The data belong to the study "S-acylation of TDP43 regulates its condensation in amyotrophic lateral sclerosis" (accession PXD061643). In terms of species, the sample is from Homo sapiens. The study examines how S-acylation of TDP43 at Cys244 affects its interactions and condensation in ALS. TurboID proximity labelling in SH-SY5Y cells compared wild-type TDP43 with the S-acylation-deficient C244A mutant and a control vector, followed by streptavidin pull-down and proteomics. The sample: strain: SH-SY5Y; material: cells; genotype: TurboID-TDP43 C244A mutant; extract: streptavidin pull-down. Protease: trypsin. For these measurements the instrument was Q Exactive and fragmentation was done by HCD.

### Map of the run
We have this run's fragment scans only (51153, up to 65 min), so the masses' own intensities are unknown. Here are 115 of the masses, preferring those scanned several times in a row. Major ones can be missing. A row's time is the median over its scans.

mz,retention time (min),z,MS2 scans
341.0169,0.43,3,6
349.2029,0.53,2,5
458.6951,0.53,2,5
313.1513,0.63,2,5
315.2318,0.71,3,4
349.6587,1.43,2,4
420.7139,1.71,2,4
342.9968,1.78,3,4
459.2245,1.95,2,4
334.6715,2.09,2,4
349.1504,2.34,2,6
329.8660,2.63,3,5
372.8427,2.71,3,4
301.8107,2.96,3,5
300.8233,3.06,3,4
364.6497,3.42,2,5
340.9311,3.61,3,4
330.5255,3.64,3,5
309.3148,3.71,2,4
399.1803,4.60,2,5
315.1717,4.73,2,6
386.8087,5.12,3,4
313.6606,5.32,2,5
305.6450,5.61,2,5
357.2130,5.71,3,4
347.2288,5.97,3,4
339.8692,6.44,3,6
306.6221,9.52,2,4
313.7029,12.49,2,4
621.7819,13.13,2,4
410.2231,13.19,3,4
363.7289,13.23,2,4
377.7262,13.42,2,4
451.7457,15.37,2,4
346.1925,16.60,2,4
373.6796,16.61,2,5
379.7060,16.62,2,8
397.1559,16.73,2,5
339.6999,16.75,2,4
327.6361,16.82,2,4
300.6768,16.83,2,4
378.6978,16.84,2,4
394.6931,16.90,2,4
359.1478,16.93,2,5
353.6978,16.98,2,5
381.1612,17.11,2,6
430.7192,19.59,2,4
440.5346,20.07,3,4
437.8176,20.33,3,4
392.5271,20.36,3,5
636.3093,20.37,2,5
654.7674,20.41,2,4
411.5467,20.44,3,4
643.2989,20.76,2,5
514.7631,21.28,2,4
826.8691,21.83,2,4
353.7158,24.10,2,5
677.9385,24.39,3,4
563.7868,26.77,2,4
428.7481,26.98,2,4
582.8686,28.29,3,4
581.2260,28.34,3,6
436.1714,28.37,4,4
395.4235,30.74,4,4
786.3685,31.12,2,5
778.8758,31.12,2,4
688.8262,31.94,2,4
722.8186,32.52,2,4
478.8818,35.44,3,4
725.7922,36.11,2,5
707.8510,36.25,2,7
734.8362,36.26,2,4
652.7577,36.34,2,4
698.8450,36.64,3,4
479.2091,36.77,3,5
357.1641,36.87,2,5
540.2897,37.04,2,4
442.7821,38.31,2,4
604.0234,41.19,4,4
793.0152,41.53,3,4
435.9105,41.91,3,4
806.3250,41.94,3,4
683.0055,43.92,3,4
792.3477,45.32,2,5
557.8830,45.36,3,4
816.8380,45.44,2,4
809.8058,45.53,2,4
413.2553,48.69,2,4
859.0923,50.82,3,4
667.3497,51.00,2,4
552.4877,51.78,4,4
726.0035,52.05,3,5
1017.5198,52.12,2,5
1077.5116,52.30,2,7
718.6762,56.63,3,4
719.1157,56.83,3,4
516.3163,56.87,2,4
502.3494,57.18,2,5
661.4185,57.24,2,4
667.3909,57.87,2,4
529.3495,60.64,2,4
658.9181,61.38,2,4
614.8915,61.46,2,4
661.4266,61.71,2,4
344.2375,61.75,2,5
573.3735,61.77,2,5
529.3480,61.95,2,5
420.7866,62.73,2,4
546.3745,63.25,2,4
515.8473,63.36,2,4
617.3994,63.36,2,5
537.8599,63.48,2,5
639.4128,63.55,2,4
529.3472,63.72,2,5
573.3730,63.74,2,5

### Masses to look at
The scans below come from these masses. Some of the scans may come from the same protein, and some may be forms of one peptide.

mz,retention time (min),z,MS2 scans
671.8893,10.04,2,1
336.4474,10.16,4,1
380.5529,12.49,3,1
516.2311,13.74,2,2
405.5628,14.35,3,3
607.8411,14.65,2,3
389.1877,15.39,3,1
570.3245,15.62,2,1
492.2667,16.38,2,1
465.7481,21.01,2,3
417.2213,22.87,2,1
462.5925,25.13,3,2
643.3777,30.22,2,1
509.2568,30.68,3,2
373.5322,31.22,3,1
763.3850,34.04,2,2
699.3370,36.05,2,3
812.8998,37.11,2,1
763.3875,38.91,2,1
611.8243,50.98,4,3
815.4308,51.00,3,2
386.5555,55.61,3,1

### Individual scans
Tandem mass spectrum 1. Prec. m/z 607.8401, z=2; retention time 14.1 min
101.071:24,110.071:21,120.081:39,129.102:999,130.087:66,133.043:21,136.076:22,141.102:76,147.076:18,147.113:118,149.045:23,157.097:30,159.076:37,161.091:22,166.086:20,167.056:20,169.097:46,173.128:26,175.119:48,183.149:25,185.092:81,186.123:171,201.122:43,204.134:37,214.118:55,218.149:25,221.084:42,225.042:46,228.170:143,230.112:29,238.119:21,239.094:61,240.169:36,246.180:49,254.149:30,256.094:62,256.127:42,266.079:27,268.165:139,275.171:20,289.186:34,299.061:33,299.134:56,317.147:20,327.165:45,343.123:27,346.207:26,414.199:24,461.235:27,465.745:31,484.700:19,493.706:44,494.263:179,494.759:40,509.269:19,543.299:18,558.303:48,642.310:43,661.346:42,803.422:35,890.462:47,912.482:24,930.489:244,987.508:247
Ions assigned:
y1-18 129.102
y10 987.508
y10^2 494.263
b2 228.170
y1 147.113
y1-17 130.087
y11^2 558.303
y9 890.462
internal PSAA 327.165
y2-17 201.122
internal PSA 256.127
y6 661.346
y8 803.422
y3 289.186
internal SAA 230.112
y4 461.235
y2 218.149
internal PSAAS 414.199
internal PSA-18 238.119
internal SAAS 317.147
Best hit: VKPSAASID(+57.02)AAK - 70%
From: Streptavidin (P22629, Streptomyces avidinii), a common contaminant, if the peptide is right

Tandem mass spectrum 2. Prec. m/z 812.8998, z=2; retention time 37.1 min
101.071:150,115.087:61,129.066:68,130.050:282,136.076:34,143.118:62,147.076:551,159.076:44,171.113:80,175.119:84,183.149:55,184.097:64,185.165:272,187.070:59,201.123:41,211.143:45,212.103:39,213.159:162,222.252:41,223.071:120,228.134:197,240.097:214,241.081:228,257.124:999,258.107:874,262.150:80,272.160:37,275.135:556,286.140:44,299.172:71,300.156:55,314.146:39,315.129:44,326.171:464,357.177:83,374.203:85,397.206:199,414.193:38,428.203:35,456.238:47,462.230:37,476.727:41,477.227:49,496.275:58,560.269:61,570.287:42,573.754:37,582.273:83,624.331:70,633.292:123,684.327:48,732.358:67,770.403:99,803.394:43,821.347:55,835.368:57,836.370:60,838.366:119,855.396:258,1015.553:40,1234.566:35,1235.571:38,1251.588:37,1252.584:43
Ions assigned:
y2-18 257.124
y2-17 258.107
y2 275.135
y1 147.076
internal PLD 326.171
y1-17 130.050
b8 855.396
internal PLDA 397.206
internal VQ 228.134
Imm-Q 101.071
b8-17 838.366
y7 770.403
y3 374.203
b11-17^2 582.273
b3 357.177
internal AV 171.113
internal AVQ 299.172
internal PLDAVQ 624.331
y1-18 129.066
internal AV-28 143.118
y5 560.269
internal DA 187.070
internal PLDAV 496.275
internal PL-28 183.149
b2 300.156
b9^2 iso1 477.227
b6 684.327
b4 456.238
internal PL 211.143
internal DA-28 159.076
internal DAV 286.140
b12 iso1 1252.584
b5 570.287
b9^2 476.727
a1 201.123
internal NP 212.103
b12-17 iso1 1235.571
a2 272.160
b12 1251.588
b8^2 428.203
b12-17 1234.566
Best hit: K(+100.02)AGVNNGNPLDAVQQ - 90%
From: Streptavidin (P22629, Streptomyces avidinii), a common contaminant

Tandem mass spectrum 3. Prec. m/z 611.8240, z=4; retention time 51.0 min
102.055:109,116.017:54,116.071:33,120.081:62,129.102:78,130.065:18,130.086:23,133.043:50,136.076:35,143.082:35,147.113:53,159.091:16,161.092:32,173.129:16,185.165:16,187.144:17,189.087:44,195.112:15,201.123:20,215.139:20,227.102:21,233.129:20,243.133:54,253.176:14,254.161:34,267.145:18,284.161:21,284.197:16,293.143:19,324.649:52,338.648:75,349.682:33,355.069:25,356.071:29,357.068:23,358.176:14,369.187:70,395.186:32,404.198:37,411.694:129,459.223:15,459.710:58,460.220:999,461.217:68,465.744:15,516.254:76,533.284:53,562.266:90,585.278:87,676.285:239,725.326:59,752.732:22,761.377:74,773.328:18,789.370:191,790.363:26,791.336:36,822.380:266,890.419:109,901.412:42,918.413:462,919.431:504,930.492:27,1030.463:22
Ions assigned: no ion series assigned
Best hit: unidentified

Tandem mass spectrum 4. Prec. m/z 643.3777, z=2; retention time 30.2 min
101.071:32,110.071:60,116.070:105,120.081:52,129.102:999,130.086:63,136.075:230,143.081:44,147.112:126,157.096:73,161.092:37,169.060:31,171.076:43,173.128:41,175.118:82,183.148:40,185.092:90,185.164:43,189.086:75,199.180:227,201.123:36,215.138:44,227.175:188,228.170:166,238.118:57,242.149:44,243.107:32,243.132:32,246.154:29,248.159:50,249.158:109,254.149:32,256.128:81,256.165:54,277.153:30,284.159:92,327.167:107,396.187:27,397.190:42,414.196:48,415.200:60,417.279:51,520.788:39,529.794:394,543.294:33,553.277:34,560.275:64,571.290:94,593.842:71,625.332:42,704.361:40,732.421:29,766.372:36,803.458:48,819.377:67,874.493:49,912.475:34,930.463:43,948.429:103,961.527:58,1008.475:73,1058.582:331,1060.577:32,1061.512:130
Ions assigned:
y1-18 129.102
y11^2 529.794
y11 1058.582
b2 228.170
y1 147.112
internal PSAA 327.167
internal PSA 256.128
y12^2 593.842
y1-17 130.086
y10 961.527
internal PSA-18 238.118
y4 417.279
y9 874.493
y8 803.458
internal PSAAS 414.196
y11-18^2 520.788
y7 732.421
Best hit: VKPSAASIDAAKK - 99%
From: Streptavidin (P22629, Streptomyces avidinii), a common contaminant

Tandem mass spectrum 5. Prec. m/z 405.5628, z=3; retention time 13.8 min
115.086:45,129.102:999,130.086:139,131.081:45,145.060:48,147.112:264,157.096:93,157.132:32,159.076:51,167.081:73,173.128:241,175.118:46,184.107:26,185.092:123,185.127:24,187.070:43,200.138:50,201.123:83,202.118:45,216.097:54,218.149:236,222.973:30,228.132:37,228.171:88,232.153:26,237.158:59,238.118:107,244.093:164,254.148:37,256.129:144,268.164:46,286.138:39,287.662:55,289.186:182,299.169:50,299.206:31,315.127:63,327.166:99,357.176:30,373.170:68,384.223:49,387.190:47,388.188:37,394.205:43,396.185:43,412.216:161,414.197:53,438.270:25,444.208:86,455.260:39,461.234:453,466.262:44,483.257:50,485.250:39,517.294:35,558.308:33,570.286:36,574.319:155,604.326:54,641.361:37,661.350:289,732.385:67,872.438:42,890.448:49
Relative to scan 4, this peptide measures about 71.07 Da lighter. Shared peaks include scan 4's b2 and y1. Shifted by that mass, divided by the ion's charge: that scan's y7 to 661.350 (y6 here), y8 to 732.385 (y7 here), y10 to 890.448 (y9 here), y12^2 to 558.308 (y11^2 here).
Ions assigned:
y1-18 129.102
y4 461.234
y6 661.350
y1 147.112
y2 218.149
y3 289.186
y5 574.319
internal PSA 256.129
y1-17 130.086
internal PSA-18 238.118
internal PSAA 327.166
b2 228.171
y4-17 444.208
y2-17 201.123
internal SID(+57.02) 373.170
y7 732.385
internal D(+57.02)AA 315.127
y5^2 287.662
internal PSAAS 414.197
y2-18 200.138
y9 890.448
internal KPSA 384.223
b5-17 466.262
y9-18 872.438
y10-18^2 485.250
b7 641.361
y11^2 558.308
internal ID(+57.02)A 357.176
Best hit: VKPSAASID(+57.02)AAK - 90%
From: Streptavidin (P22629, Streptomyces avidinii), a common contaminant

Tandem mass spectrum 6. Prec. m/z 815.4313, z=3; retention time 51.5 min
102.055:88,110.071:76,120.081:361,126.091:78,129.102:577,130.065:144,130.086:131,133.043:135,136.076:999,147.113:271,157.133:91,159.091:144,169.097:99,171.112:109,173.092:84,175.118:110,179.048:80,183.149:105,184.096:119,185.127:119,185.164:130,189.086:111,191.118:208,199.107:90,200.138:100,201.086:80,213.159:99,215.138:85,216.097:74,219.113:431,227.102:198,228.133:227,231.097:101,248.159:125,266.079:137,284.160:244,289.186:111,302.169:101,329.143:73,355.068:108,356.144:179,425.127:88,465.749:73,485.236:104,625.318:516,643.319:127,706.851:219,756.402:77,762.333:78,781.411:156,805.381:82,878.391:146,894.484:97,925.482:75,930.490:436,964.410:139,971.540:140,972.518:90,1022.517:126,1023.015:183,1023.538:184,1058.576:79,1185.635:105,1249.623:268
Ions assigned:
y1-18 129.102
y10 930.490
Imm-F 120.081
y1 147.113
b3-18 284.160
y19^2 iso1 1023.015
y1-17 130.086
y19^2 1022.517
b2 189.086
y3 289.186
b3 302.169
y2-18 200.138
y11 1058.576
Imm-H 110.071
y17^2 925.482
y10^2 465.749
Best hit: STLVGHDTFTK(+100.02)VKPSAASIDAAK - 35%
From: Streptavidin (P22629, Streptomyces avidinii), a common contaminant, if the peptide is right

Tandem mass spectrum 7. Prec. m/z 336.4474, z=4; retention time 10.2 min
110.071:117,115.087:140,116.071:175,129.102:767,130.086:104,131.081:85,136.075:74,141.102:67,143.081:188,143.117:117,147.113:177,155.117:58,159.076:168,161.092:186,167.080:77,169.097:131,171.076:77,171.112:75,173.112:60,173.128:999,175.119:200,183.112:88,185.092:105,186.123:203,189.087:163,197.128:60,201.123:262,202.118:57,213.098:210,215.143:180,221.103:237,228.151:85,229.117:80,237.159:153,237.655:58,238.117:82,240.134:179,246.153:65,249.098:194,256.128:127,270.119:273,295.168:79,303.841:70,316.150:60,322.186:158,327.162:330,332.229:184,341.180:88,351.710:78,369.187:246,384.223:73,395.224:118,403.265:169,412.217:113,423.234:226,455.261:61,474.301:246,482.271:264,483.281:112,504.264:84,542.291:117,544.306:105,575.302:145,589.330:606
Compared with scan 5, this peptide measures about 128.09 Da heavier. Recurring here: scan 5's y1. Shifted by that mass, divided by the ion's charge: that scan's y4 to 589.330 (y5 here), y5^2 to 351.710 (y6^2 here).
Ions assigned:
y1-18 129.102
y5 589.330
y4 474.301
y2 332.229
y1 147.113
y3 403.265
y7^2 395.224
y1-17 130.086
y5^2 295.168
y6^2 351.710
y4^2 237.655
Best hit: VKPSAASIDAAK(+57.02)K - 90%
From: Streptavidin (P22629, Streptomyces avidinii), a common contaminant

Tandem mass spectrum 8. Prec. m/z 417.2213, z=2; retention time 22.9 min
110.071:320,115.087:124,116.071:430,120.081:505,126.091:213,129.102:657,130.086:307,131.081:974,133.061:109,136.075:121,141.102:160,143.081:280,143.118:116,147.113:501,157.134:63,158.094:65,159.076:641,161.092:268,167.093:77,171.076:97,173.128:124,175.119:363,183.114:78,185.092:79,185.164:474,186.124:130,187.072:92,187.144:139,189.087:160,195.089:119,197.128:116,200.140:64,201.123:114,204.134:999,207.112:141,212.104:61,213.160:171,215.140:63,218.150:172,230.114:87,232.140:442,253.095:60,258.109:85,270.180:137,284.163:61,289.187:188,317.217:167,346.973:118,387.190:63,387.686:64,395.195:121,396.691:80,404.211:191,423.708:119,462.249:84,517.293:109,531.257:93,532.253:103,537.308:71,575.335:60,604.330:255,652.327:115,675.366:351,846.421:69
Compared with scan 5, the neutral mass is about 381.24 Da lighter. The peaks in common include scan 5's y1, y2 and y3.
Ions assigned:
a2 131.081
y1-18 129.102
b2 159.076
y1 147.113
y7 675.366
y1-17 130.086
y6 604.330
y4 404.211
y3 289.187
y2 218.150
y2-17 201.123
y5 517.293
b3 230.114
internal DAA 258.109
y2-18 200.140
y4-17 387.190
b3-18 212.104
Best hit: SAASIDAAK - 99%
From: Streptavidin (P22629, Streptomyces avidinii), a common contaminant

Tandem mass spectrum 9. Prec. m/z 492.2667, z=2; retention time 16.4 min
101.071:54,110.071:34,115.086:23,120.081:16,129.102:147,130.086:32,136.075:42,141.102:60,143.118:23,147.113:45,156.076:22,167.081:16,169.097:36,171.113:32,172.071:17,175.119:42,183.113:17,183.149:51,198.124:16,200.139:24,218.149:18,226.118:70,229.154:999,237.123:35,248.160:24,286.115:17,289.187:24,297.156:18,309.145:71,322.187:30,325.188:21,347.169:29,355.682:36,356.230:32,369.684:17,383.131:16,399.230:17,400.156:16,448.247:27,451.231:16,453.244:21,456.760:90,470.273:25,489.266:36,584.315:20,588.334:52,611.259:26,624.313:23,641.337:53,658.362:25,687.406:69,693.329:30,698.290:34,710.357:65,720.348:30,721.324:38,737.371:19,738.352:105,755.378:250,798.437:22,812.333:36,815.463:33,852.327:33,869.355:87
Ions assigned:
y2 229.154
b8 755.378
b8-17 738.352
b7 641.337
b4 356.230
b5 470.273
b2 200.139
b7-17 624.313
b5-17 453.244
y3-18 325.188
b6 584.315
b8-18 737.371
internal NNG 286.115
b8-17^2 369.684
b2-17 183.113
internal NG 172.071
internal NNGN 400.156
Best hit: KAGVNNGNPL - 99%
From: Streptavidin (P22629, Streptomyces avidinii), a common contaminant

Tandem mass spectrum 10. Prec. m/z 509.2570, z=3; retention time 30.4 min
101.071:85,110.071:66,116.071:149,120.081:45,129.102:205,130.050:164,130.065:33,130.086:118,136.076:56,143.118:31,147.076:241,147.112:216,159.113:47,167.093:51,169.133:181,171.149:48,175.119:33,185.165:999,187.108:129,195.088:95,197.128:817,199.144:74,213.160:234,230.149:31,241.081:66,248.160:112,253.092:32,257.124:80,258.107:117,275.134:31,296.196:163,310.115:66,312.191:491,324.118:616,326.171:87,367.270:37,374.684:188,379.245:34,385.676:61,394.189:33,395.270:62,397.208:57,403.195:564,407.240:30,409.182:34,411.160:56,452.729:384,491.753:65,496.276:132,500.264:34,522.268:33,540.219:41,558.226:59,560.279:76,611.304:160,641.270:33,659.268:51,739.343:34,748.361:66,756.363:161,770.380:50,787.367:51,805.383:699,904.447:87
Ions assigned:
y1 147.076
y1-17 130.050
b8 756.363
y2-17 258.107
Imm-Q 101.071
y2-18 257.124
y5 560.279
b3-18^2 120.081
b8-17 739.343
y2 275.134
Best hit: KAGVNN(+0.98)GNPLDAVQQ - 40% / KAGVN(+0.98)NGNPLDAVQQ - 5% / KAGVNNGN(+0.98)PLDAVQQ - 5%
The doubt is over which residue is modified.
From: Streptavidin (P22629, Streptomyces avidinii), a common contaminant, if the peptide is right

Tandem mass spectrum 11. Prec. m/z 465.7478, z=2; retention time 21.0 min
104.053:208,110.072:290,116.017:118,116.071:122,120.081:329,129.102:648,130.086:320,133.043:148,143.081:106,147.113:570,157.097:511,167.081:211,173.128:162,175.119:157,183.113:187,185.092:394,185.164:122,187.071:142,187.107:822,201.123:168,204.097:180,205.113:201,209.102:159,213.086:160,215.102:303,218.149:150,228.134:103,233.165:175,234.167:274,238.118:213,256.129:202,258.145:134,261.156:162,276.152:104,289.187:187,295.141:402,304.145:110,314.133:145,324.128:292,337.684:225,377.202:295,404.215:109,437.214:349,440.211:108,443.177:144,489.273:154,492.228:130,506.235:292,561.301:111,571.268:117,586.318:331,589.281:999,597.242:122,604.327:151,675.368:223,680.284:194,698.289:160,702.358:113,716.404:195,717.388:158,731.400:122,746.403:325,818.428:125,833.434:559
Compared with scan 8, this peptide measures about 97.05 Da heavier. Recurring here: that scan's y1, y2, y3, y4, y6 and y7. Shifted by that mass: scan 8's b2 to 256.129 (b3 here).
Ions assigned:
y1-18 129.102
y1 147.113
y9 833.434
a2 157.097
b2 185.092
y6-18 586.318
y8 746.403
y1-17 130.086
y7 675.368
b3-18 238.118
b2-18 167.081
b3 256.129
y3 289.187
y2-17 201.123
y6 604.327
y2 218.149
y4 404.215
a3 228.134
Best hit: PSAASIDAAK - 99%
From: Streptavidin (P22629, Streptomyces avidinii), a common contaminant

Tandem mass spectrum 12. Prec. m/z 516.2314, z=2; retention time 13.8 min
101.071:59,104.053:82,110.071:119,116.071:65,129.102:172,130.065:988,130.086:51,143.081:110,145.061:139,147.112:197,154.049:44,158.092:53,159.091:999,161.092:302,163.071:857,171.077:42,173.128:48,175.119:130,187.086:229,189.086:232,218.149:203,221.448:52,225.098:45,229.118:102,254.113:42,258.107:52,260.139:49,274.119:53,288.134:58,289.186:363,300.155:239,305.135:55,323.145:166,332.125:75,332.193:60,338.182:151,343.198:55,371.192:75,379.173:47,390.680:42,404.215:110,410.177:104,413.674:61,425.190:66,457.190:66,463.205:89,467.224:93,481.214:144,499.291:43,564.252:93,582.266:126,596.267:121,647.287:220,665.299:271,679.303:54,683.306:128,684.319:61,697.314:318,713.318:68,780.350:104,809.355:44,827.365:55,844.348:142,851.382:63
Ions assigned:
Imm-W 159.091
y2 163.071
b7-18 665.299
b3 323.145
b5 481.214
y2-18 145.061
b7 683.306
b6 582.266
Imm-H 110.071
b4 410.177
b6-18 564.252
b5-18 463.205
b8-18 851.382
b3-18 305.135
a2 158.092
Best hit: NAHSATTWSG - 99%
From: Streptavidin (P22629, Streptomyces avidinii), a common contaminant

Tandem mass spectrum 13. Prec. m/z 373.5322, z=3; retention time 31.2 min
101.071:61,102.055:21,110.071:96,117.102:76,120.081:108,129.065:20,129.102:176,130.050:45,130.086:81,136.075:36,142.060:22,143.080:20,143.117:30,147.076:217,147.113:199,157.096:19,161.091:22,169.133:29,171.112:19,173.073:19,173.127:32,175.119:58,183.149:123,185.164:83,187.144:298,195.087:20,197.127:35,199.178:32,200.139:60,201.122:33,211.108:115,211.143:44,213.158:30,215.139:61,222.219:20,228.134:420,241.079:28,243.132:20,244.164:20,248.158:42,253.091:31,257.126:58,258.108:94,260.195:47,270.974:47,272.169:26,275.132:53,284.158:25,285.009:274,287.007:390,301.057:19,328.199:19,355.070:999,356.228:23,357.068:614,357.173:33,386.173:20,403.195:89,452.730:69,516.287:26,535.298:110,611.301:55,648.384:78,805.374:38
Ions assigned:
a2 187.144
y1 147.113
y1-18 129.102
Imm-F 120.081
Imm-H 110.071
y7^2 403.195
y1-17 130.086
y8^2 452.730
b2 215.139
y5 611.301
y2 248.158
y7 805.374
b2-18 197.127
Best hit: TLVGHDTFTK - 75%
From: Streptavidin (P22629, Streptomyces avidinii), a common contaminant, if the peptide is right

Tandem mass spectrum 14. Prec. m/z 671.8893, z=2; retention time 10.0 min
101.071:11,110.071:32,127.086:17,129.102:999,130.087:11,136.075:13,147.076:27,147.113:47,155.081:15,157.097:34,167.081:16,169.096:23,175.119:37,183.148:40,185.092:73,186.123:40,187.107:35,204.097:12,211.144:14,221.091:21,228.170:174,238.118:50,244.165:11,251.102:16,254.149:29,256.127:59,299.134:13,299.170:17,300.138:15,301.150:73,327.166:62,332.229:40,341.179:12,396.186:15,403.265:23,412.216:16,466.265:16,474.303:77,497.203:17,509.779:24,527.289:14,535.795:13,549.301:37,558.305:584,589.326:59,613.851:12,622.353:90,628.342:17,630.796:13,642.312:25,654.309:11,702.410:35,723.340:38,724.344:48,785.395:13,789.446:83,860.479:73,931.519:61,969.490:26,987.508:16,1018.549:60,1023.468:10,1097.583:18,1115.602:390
Same neutral mass as scan 7, in a different charge state and at about the same time. Recurring here: that scan's y1, y2, y3, y4 and y5.
Ions assigned:
y1-18 129.102
y11^2 558.305
y11 1115.602
b2 228.170
y12^2 622.353
y7 789.446
y4 474.303
internal PS 185.092
y8 860.479
internal PSAA 327.166
y9 931.519
y10 1018.549
y5 589.326
internal PSA 256.127
internal PSA-18 238.118
y1 147.113
y2 332.229
y11-18^2 549.301
y6 702.410
internal PS-28 157.097
y10^2 509.779
y3 403.265
y11-18 1097.583
internal PS-18 167.081
y9^2 466.265
b2-17 211.144
y1-17 130.087
Best hit: VKPSAASIDAAK(+57.02)K - 90%
From: Streptavidin (P22629, Streptomyces avidinii), a common contaminant

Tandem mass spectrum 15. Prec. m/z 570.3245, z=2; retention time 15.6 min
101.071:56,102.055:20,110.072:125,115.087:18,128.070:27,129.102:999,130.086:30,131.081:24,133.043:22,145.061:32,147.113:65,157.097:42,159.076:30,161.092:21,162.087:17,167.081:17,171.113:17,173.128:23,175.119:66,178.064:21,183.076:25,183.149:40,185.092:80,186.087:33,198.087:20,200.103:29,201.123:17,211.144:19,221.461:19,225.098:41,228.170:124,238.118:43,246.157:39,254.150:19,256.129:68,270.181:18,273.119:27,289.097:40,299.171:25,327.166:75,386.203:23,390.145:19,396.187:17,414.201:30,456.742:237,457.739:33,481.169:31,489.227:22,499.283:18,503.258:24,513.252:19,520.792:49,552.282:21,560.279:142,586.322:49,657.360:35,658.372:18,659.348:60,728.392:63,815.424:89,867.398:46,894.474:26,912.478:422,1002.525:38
Against scan 5, the neutral mass is about 75.03 Da lighter. Recurring here: that scan's b2 and y1. Shifted by that mass: scan 5's y4 to 386.203, y5 to 499.283, y6 to 586.322, y7 to 657.360, y9 to 815.424.
Ions assigned:
y1-18 129.102
y10 912.478
y10^2 456.742
b2 228.170
y9 815.424
internal PSAA 327.166
internal PSA 256.129
y1 147.113
y8 728.392
y11^2 520.792
y6 586.322
internal PSA-18 238.118
y7 657.360
internal PSAAS 414.201
y1-17 130.086
y10-18 894.474
y4 386.203
b2-17 211.144
y5 499.283
y2-17 201.123
Best hit: VKPSAASID(-18.01)AAK - 80%
From: Streptavidin (P22629, Streptomyces avidinii), a common contaminant, if the peptide is right

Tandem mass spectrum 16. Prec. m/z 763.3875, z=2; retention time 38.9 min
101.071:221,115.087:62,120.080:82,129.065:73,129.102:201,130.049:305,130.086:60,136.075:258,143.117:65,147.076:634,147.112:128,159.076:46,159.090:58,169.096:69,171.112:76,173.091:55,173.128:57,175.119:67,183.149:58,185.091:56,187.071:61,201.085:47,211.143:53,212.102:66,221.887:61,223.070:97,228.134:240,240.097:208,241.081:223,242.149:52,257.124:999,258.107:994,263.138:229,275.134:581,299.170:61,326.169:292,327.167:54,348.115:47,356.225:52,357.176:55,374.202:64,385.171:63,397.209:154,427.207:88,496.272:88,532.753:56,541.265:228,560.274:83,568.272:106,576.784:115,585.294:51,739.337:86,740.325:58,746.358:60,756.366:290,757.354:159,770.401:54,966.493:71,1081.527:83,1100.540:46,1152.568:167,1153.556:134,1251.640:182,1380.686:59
Compared with scan 2, the neutral mass is about 99.02 Da lighter. Shared peaks include that scan's y1, y2, y3, y5 and y7. Shifted by that mass, divided by the ion's charge: that scan's b6 to 585.294, b8 to 756.366, b9^2 to 427.207, b12 to 1152.568.
Ions assigned:
y2-18 257.124
y2-17 258.107
y1 147.076
y2 275.134
y1-17 130.049
internal PLD 326.169
b8 756.366
internal VQ 228.134
b11^2 541.265
Imm-Q 101.071
b13 1251.640
b12 1152.568
internal PLDA 397.209
b12^2 576.784
b6-17 568.272
internal PLDAV 496.272
b9^2 427.207
b8-17 739.337
y5 560.274
b11 1081.527
internal AV 171.112
y1-18 129.065
b10 966.493
internal NP 212.102
internal AV-28 143.117
y3 374.202
internal AVQ 299.170
internal DA 187.071
internal PL-28 183.149
b11-17^2 532.753
y3-17 357.176
y7 770.401
internal PL 211.143
b4 356.225
b6 585.294
internal DA-28 159.076
Best hit: KAGVNN(+0.98)GNPLDAVQQ - 85% / KAGVN(+0.98)NGNPLDAVQQ - 10%
The doubt is over which residue is modified.
From: Streptavidin (P22629, Streptomyces avidinii), a common contaminant

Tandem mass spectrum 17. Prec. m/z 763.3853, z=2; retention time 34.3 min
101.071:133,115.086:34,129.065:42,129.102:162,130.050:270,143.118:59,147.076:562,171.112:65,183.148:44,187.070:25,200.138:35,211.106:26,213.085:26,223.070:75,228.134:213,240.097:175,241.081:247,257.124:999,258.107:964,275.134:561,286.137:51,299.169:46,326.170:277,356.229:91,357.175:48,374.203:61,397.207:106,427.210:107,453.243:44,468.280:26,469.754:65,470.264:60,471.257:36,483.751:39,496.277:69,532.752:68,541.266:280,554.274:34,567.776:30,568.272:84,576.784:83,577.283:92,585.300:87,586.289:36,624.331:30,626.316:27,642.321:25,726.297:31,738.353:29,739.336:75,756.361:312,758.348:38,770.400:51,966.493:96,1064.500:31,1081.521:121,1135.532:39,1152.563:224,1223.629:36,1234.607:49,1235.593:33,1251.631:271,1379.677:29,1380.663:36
Same precursor as scan 16, but 5 min earlier. The peaks in common include scan 16's b11^2, b12, b12^2, b13, y1, y2, y3 and y7.
Ions assigned:
y2-18 257.124
y2-17 258.107
y1 147.076
y2 275.134
b8 756.361
b11^2 541.266
internal PLD 326.170
b13 1251.631
y1-17 130.050
b12 1152.563
internal VQ 228.134
Imm-Q 101.071
b11 1081.521
b9^2 427.210
internal PLDA 397.207
b10 966.493
b12^2 iso1 577.283
b4 356.229
b6 585.300
b6-17 568.272
b12^2 576.784
b8-17 739.336
internal PLDAV 496.277
b11-17^2 532.752
internal AV 171.112
y3 374.203
b5 470.264
internal AV-28 143.118
internal DAV 286.137
y7 770.400
b13-17 1234.607
y3-17 357.175
internal AVQ 299.169
b5-17 453.243
y1-18 129.065
b12-17 1135.532
b10^2 483.751
a13 1223.629
b2 200.138
b11-17 1064.500
internal PLDAVQ 624.331
b12-18^2 567.776
b14 1379.677
b8-18 738.353
b13^2 626.316
b7 642.321
internal DA 187.070
Best hit: KAGVNN(+0.98)GNPLDAVQQ - 85% / KAGVN(+0.98)NGNPLDAVQQ - 15%
The doubt is over which residue is modified.
From: Streptavidin (P22629, Streptomyces avidinii), a common contaminant

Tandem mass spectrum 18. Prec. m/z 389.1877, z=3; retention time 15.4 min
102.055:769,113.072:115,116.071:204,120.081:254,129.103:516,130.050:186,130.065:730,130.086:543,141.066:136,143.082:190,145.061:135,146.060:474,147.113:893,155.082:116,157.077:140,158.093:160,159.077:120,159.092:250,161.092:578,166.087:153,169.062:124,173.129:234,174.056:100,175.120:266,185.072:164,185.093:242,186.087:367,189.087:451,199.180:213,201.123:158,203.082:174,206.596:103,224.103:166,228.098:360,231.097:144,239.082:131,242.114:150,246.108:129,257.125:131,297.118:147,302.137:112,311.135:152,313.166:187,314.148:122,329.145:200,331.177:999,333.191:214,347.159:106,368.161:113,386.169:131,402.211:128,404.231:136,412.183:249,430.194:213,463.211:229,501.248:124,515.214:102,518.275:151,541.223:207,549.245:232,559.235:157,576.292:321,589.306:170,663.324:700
Ions assigned:
y1 147.113
Imm-E 102.055
a2 161.092
y1-17 130.086
y1-18 129.103
b2 189.087
b3-18 228.098
Imm-W 159.092
y2 333.191
b5-18 430.194
b4-18 329.145
y5 589.306
b6-18 559.235
y4 518.275
y3 404.231
internal EANA 386.169
internal ANA 257.125
b3 246.108
y4-17 501.248
b4 347.159
Best hit: TSGTTEANAWK - 99%
From: Streptavidin (P22629, Streptomyces avidinii), a common contaminant

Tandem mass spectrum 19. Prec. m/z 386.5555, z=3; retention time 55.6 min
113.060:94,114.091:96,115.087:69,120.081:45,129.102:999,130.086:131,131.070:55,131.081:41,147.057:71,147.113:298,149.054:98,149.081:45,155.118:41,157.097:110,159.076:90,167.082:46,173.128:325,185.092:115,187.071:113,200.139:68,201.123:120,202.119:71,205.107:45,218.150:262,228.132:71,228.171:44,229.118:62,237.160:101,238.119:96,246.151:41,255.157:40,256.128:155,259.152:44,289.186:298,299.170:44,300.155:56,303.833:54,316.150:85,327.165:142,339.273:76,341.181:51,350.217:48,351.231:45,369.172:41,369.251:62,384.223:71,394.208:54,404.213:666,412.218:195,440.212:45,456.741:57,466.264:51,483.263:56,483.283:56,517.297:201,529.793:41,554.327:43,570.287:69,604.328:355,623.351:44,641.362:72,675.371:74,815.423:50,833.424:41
Compared with scan 5, the neutral mass is about 57.02 Da lighter. The peaks in common include scan 5's b2, b7, y1, y2 and y3. Shifted by that mass, divided by the ion's charge: scan 5's y4 to 404.213, y5 to 517.297, y5^2 to 259.152, y6 to 604.328, y7 to 675.371.
Ions assigned:
y1-18 129.102
y4 404.213
y6 604.328
y1 147.113
y3 289.186
y2 218.150
y5 517.297
internal PSA 256.128
internal PSAA 327.165
y1-17 130.086
y2-17 201.123
internal PS 185.092
internal DA 187.071
internal PS-28 157.097
internal PSA-18 238.119
internal SA 159.076
internal SID 316.150
y7 675.371
b7 641.362
internal KPSA 384.223
y2-18 200.139
internal ID 229.118
y10-18^2 456.741
internal IDA 300.155
b5-17 466.264
y9-18 815.423
internal PS-18 167.082
b2 228.171
b7-18 623.351
y5^2 259.152
b6 554.327
internal SA-28 131.081
y11^2 529.793
y9 833.424
Best hit: VKPSAASIDAAK - 99%
From: Streptavidin (P22629, Streptomyces avidinii), a common contaminant

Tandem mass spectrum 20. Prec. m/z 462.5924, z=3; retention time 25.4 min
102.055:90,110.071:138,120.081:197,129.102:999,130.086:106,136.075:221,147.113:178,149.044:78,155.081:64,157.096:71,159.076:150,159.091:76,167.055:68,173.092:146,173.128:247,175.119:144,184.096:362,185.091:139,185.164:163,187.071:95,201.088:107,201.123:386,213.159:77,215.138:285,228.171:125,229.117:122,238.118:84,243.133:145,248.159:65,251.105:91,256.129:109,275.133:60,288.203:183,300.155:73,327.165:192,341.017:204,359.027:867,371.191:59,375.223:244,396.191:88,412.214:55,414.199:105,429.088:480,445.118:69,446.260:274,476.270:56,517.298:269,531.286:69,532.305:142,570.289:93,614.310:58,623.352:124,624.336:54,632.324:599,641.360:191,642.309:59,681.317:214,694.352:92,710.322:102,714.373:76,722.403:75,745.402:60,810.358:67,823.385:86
Relative to scan 14, this peptide measures about 42.99 Da heavier. The peaks in common include that scan's b2 and y1. Shifted by that mass: that scan's y2 to 375.223, y3 to 446.260, y4 to 517.298, y5 to 632.324, y6 to 745.402.
Ions assigned:
y1-18 129.102
y5 632.324
y3 446.260
y4 517.298
y2 375.223
internal PSAA 327.165
b7 641.360
y1 147.113
b2 228.171
b7-18 623.352
internal PSA 256.129
y1-17 130.086
internal PSAAS 414.199
internal PSA-18 238.118
internal IDA 300.155
y6 745.402
internal AAK(+100.02) 371.191
y5-18 614.310
b7-17 624.336
Best hit: VKPSAASIDAAK(+100.02)K - 90%
From: Streptavidin (P22629, Streptomyces avidinii), a common contaminant

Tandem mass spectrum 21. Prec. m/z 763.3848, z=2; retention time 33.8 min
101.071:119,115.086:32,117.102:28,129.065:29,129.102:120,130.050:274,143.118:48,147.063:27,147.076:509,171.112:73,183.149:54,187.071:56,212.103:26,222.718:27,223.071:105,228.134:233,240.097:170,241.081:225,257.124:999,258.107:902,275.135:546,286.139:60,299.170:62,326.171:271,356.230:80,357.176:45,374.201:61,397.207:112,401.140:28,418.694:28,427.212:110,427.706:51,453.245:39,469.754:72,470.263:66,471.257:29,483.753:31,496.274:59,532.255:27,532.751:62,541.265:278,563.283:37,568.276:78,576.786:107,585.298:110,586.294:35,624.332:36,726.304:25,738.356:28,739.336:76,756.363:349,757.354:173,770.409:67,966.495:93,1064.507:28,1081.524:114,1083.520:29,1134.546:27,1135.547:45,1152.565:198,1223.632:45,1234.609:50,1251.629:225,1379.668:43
The same precursor as scan 17. Recurring here: scan 17's b11^2, b12, b12^2, b13, y1, y2, y3 and y7.
Ions assigned:
y2-18 257.124
y2-17 258.107
y2 275.135
y1 147.076
b8 756.363
b11^2 541.265
y1-17 130.050
internal PLD 326.171
internal VQ 228.134
b13 1251.629
b12 1152.565
Imm-Q 101.071
b11 1081.524
internal PLDA 397.207
b6 585.298
b9^2 427.212
b12^2 576.786
b10 966.495
b4 356.230
b6-17 568.276
b8-17 739.336
internal AV 171.112
y7 770.409
b11-17^2 532.751
internal AVQ 299.170
y3 374.201
internal DAV 286.139
internal PLDAV 496.274
internal DA 187.071
b13-17 1234.609
internal AV-28 143.118
a13 1223.632
y3-17 357.176
b12-17 1135.547
b5-17 453.245
internal PLDAVQ 624.332
b10^2 483.753
y1-18 129.065
internal NN(+0.98)GN 401.140
b9-17^2 418.694
b11-17 1064.507
b8-18 738.356
b12-18 1134.546
b11-18^2 532.255
internal NP 212.103
Best hit: KAGVNN(+0.98)GNPLDAVQQ - 75% / KAGVN(+0.98)NGNPLDAVQQ - 20%
The doubt is over which residue is modified.
From: Streptavidin (P22629, Streptomyces avidinii), a common contaminant

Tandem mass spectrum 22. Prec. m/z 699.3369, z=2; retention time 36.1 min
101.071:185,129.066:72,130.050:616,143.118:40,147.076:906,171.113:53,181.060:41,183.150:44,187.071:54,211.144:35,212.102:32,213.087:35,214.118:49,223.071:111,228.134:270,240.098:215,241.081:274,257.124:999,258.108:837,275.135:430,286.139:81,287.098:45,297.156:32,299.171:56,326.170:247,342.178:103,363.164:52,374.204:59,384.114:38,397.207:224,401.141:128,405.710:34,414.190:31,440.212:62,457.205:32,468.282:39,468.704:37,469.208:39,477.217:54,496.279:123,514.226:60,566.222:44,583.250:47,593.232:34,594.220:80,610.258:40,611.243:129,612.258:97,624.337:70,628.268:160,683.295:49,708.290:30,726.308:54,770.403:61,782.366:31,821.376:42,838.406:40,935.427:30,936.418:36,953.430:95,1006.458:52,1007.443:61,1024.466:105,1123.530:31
Compared with scan 17, the neutral mass is about 128.10 Da lighter. Shared peaks include scan 17's y1, y2, y3 and y7. Moved by the same mass: that scan's b4 to 228.134 (b3 here), b6 to 457.205 (b5 here), b7 to 514.226 (b6 here), b8 to 628.268 (b7 here), b10 to 838.406 (b9 here).
Ions assigned:
y2-18 257.124
y1 147.076
y2-17 258.108
y1-17 130.050
y2 275.135
b3 228.134
internal PLD 326.170
internal PLDA 397.207
a2 101.071
b7 628.268
b7-17 611.243
internal NN(+0.98)GN 401.141
internal PLDAV 496.279
b11 1024.466
b4 342.178
b10 953.430
internal DAV 286.139
b2 129.066
internal PLDAVQ 624.337
internal NPLD 440.212
y7 770.403
b11-17 1007.443
b6 514.226
y3 374.204
internal AVQ 299.171
internal DA 187.071
internal AV 171.113
b11-18 1006.458
internal VN 214.118
internal NN(+0.98)G 287.098
internal PL-28 183.150
b9-17 821.376
b7-18 610.258
internal AV-28 143.118
b9 838.406
internal PL 211.144
internal NP 212.102
b5 457.205
b12 1123.530
b10-18 935.427
b8-17 708.290
Best hit: AGVNN(+0.98)GNPLDAVQQ - 98%
From: Streptavidin (P22629, Streptomyces avidinii), a common contaminant

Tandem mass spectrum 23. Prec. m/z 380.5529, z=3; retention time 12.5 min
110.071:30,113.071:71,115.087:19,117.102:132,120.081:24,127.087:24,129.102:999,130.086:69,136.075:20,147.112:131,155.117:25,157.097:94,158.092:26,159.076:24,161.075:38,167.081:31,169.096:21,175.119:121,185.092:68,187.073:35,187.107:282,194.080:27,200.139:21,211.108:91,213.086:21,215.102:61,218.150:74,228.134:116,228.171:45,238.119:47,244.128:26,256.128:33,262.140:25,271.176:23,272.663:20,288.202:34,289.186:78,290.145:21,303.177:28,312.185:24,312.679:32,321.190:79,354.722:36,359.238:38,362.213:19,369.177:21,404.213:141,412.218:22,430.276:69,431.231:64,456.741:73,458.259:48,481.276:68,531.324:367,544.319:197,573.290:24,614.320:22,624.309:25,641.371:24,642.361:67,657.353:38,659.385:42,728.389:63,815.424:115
Ions assigned: no ion series assigned
Best hit: no reliable match

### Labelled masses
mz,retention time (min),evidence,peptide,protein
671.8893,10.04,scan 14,VKPSAASIDAAK(+57.02)K,"Streptavidin (P22629) of Streptomyces avidinii, a contaminant"
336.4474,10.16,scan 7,VKPSAASIDAAK(+57.02)K,"Streptavidin (P22629) of Streptomyces avidinii, a contaminant"
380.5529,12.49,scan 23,no label,-
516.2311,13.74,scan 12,NAHSATTWSG,"Streptavidin (P22629) of Streptomyces avidinii, a contaminant"
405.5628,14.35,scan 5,VKPSAASID(+57.02)AAK,"Streptavidin (P22629) of Streptomyces avidinii, a contaminant"
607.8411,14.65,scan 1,VKPSAASID(+57.02)AAK (uncertain),"Streptavidin (P22629) of Streptomyces avidinii, a contaminant, if the peptide is right"
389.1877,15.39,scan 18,TSGTTEANAWK,"Streptavidin (P22629) of Streptomyces avidinii, a contaminant"
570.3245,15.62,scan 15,VKPSAASID(-18.01)AAK (uncertain),"Streptavidin (P22629) of Streptomyces avidinii, a contaminant, if the peptide is right"
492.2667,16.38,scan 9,KAGVNNGNPL,"Streptavidin (P22629) of Streptomyces avidinii, a contaminant"
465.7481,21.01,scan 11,PSAASIDAAK,"Streptavidin (P22629) of Streptomyces avidinii, a contaminant"
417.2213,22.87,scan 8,SAASIDAAK,"Streptavidin (P22629) of Streptomyces avidinii, a contaminant"
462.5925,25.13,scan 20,VKPSAASIDAAK(+100.02)K,"Streptavidin (P22629) of Streptomyces avidinii, a contaminant"
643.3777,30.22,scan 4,VKPSAASIDAAKK,"Streptavidin (P22629) of Streptomyces avidinii, a contaminant"
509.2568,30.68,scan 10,KAGVNN(+0.98)GNPLDAVQQ (only a guess),"Streptavidin (P22629) of Streptomyces avidinii, a contaminant, if the peptide is right"
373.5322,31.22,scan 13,TLVGHDTFTK (uncertain),"Streptavidin (P22629) of Streptomyces avidinii, a contaminant, if the peptide is right"
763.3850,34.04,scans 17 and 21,KAGVNN(+0.98)GNPLDAVQQ (site uncertain),"Streptavidin (P22629) of Streptomyces avidinii, a contaminant"
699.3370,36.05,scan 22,AGVNN(+0.98)GNPLDAVQQ,"Streptavidin (P22629) of Streptomyces avidinii, a contaminant"
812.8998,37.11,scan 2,K(+100.02)AGVNNGNPLDAVQQ,"Streptavidin (P22629) of Streptomyces avidinii, a contaminant"
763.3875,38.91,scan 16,KAGVNN(+0.98)GNPLDAVQQ (site uncertain),"Streptavidin (P22629) of Streptomyces avidinii, a contaminant"
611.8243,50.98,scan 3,no label,-
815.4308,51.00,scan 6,STLVGHDTFTK(+100.02)VKPSAASIDAAK (only a guess),"Streptavidin (P22629) of Streptomyces avidinii, a contaminant, if the peptide is right"
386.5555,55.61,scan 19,VKPSAASIDAAK,"Streptavidin (P22629) of Streptomyces avidinii, a contaminant"

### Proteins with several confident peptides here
- Scans 2, 4, 5, 7, 8, 9, 11, 12, 14, 16, 17, 18, 19, 20, 21 and 22: 9 peptides of Streptavidin (P22629, Streptomyces avidinii), a common contaminant. These scans cover residues 109-118, 135-145 and 157-183 of its 183 residues. Scans 1, 6, 10, 13 and 15 may belong here too.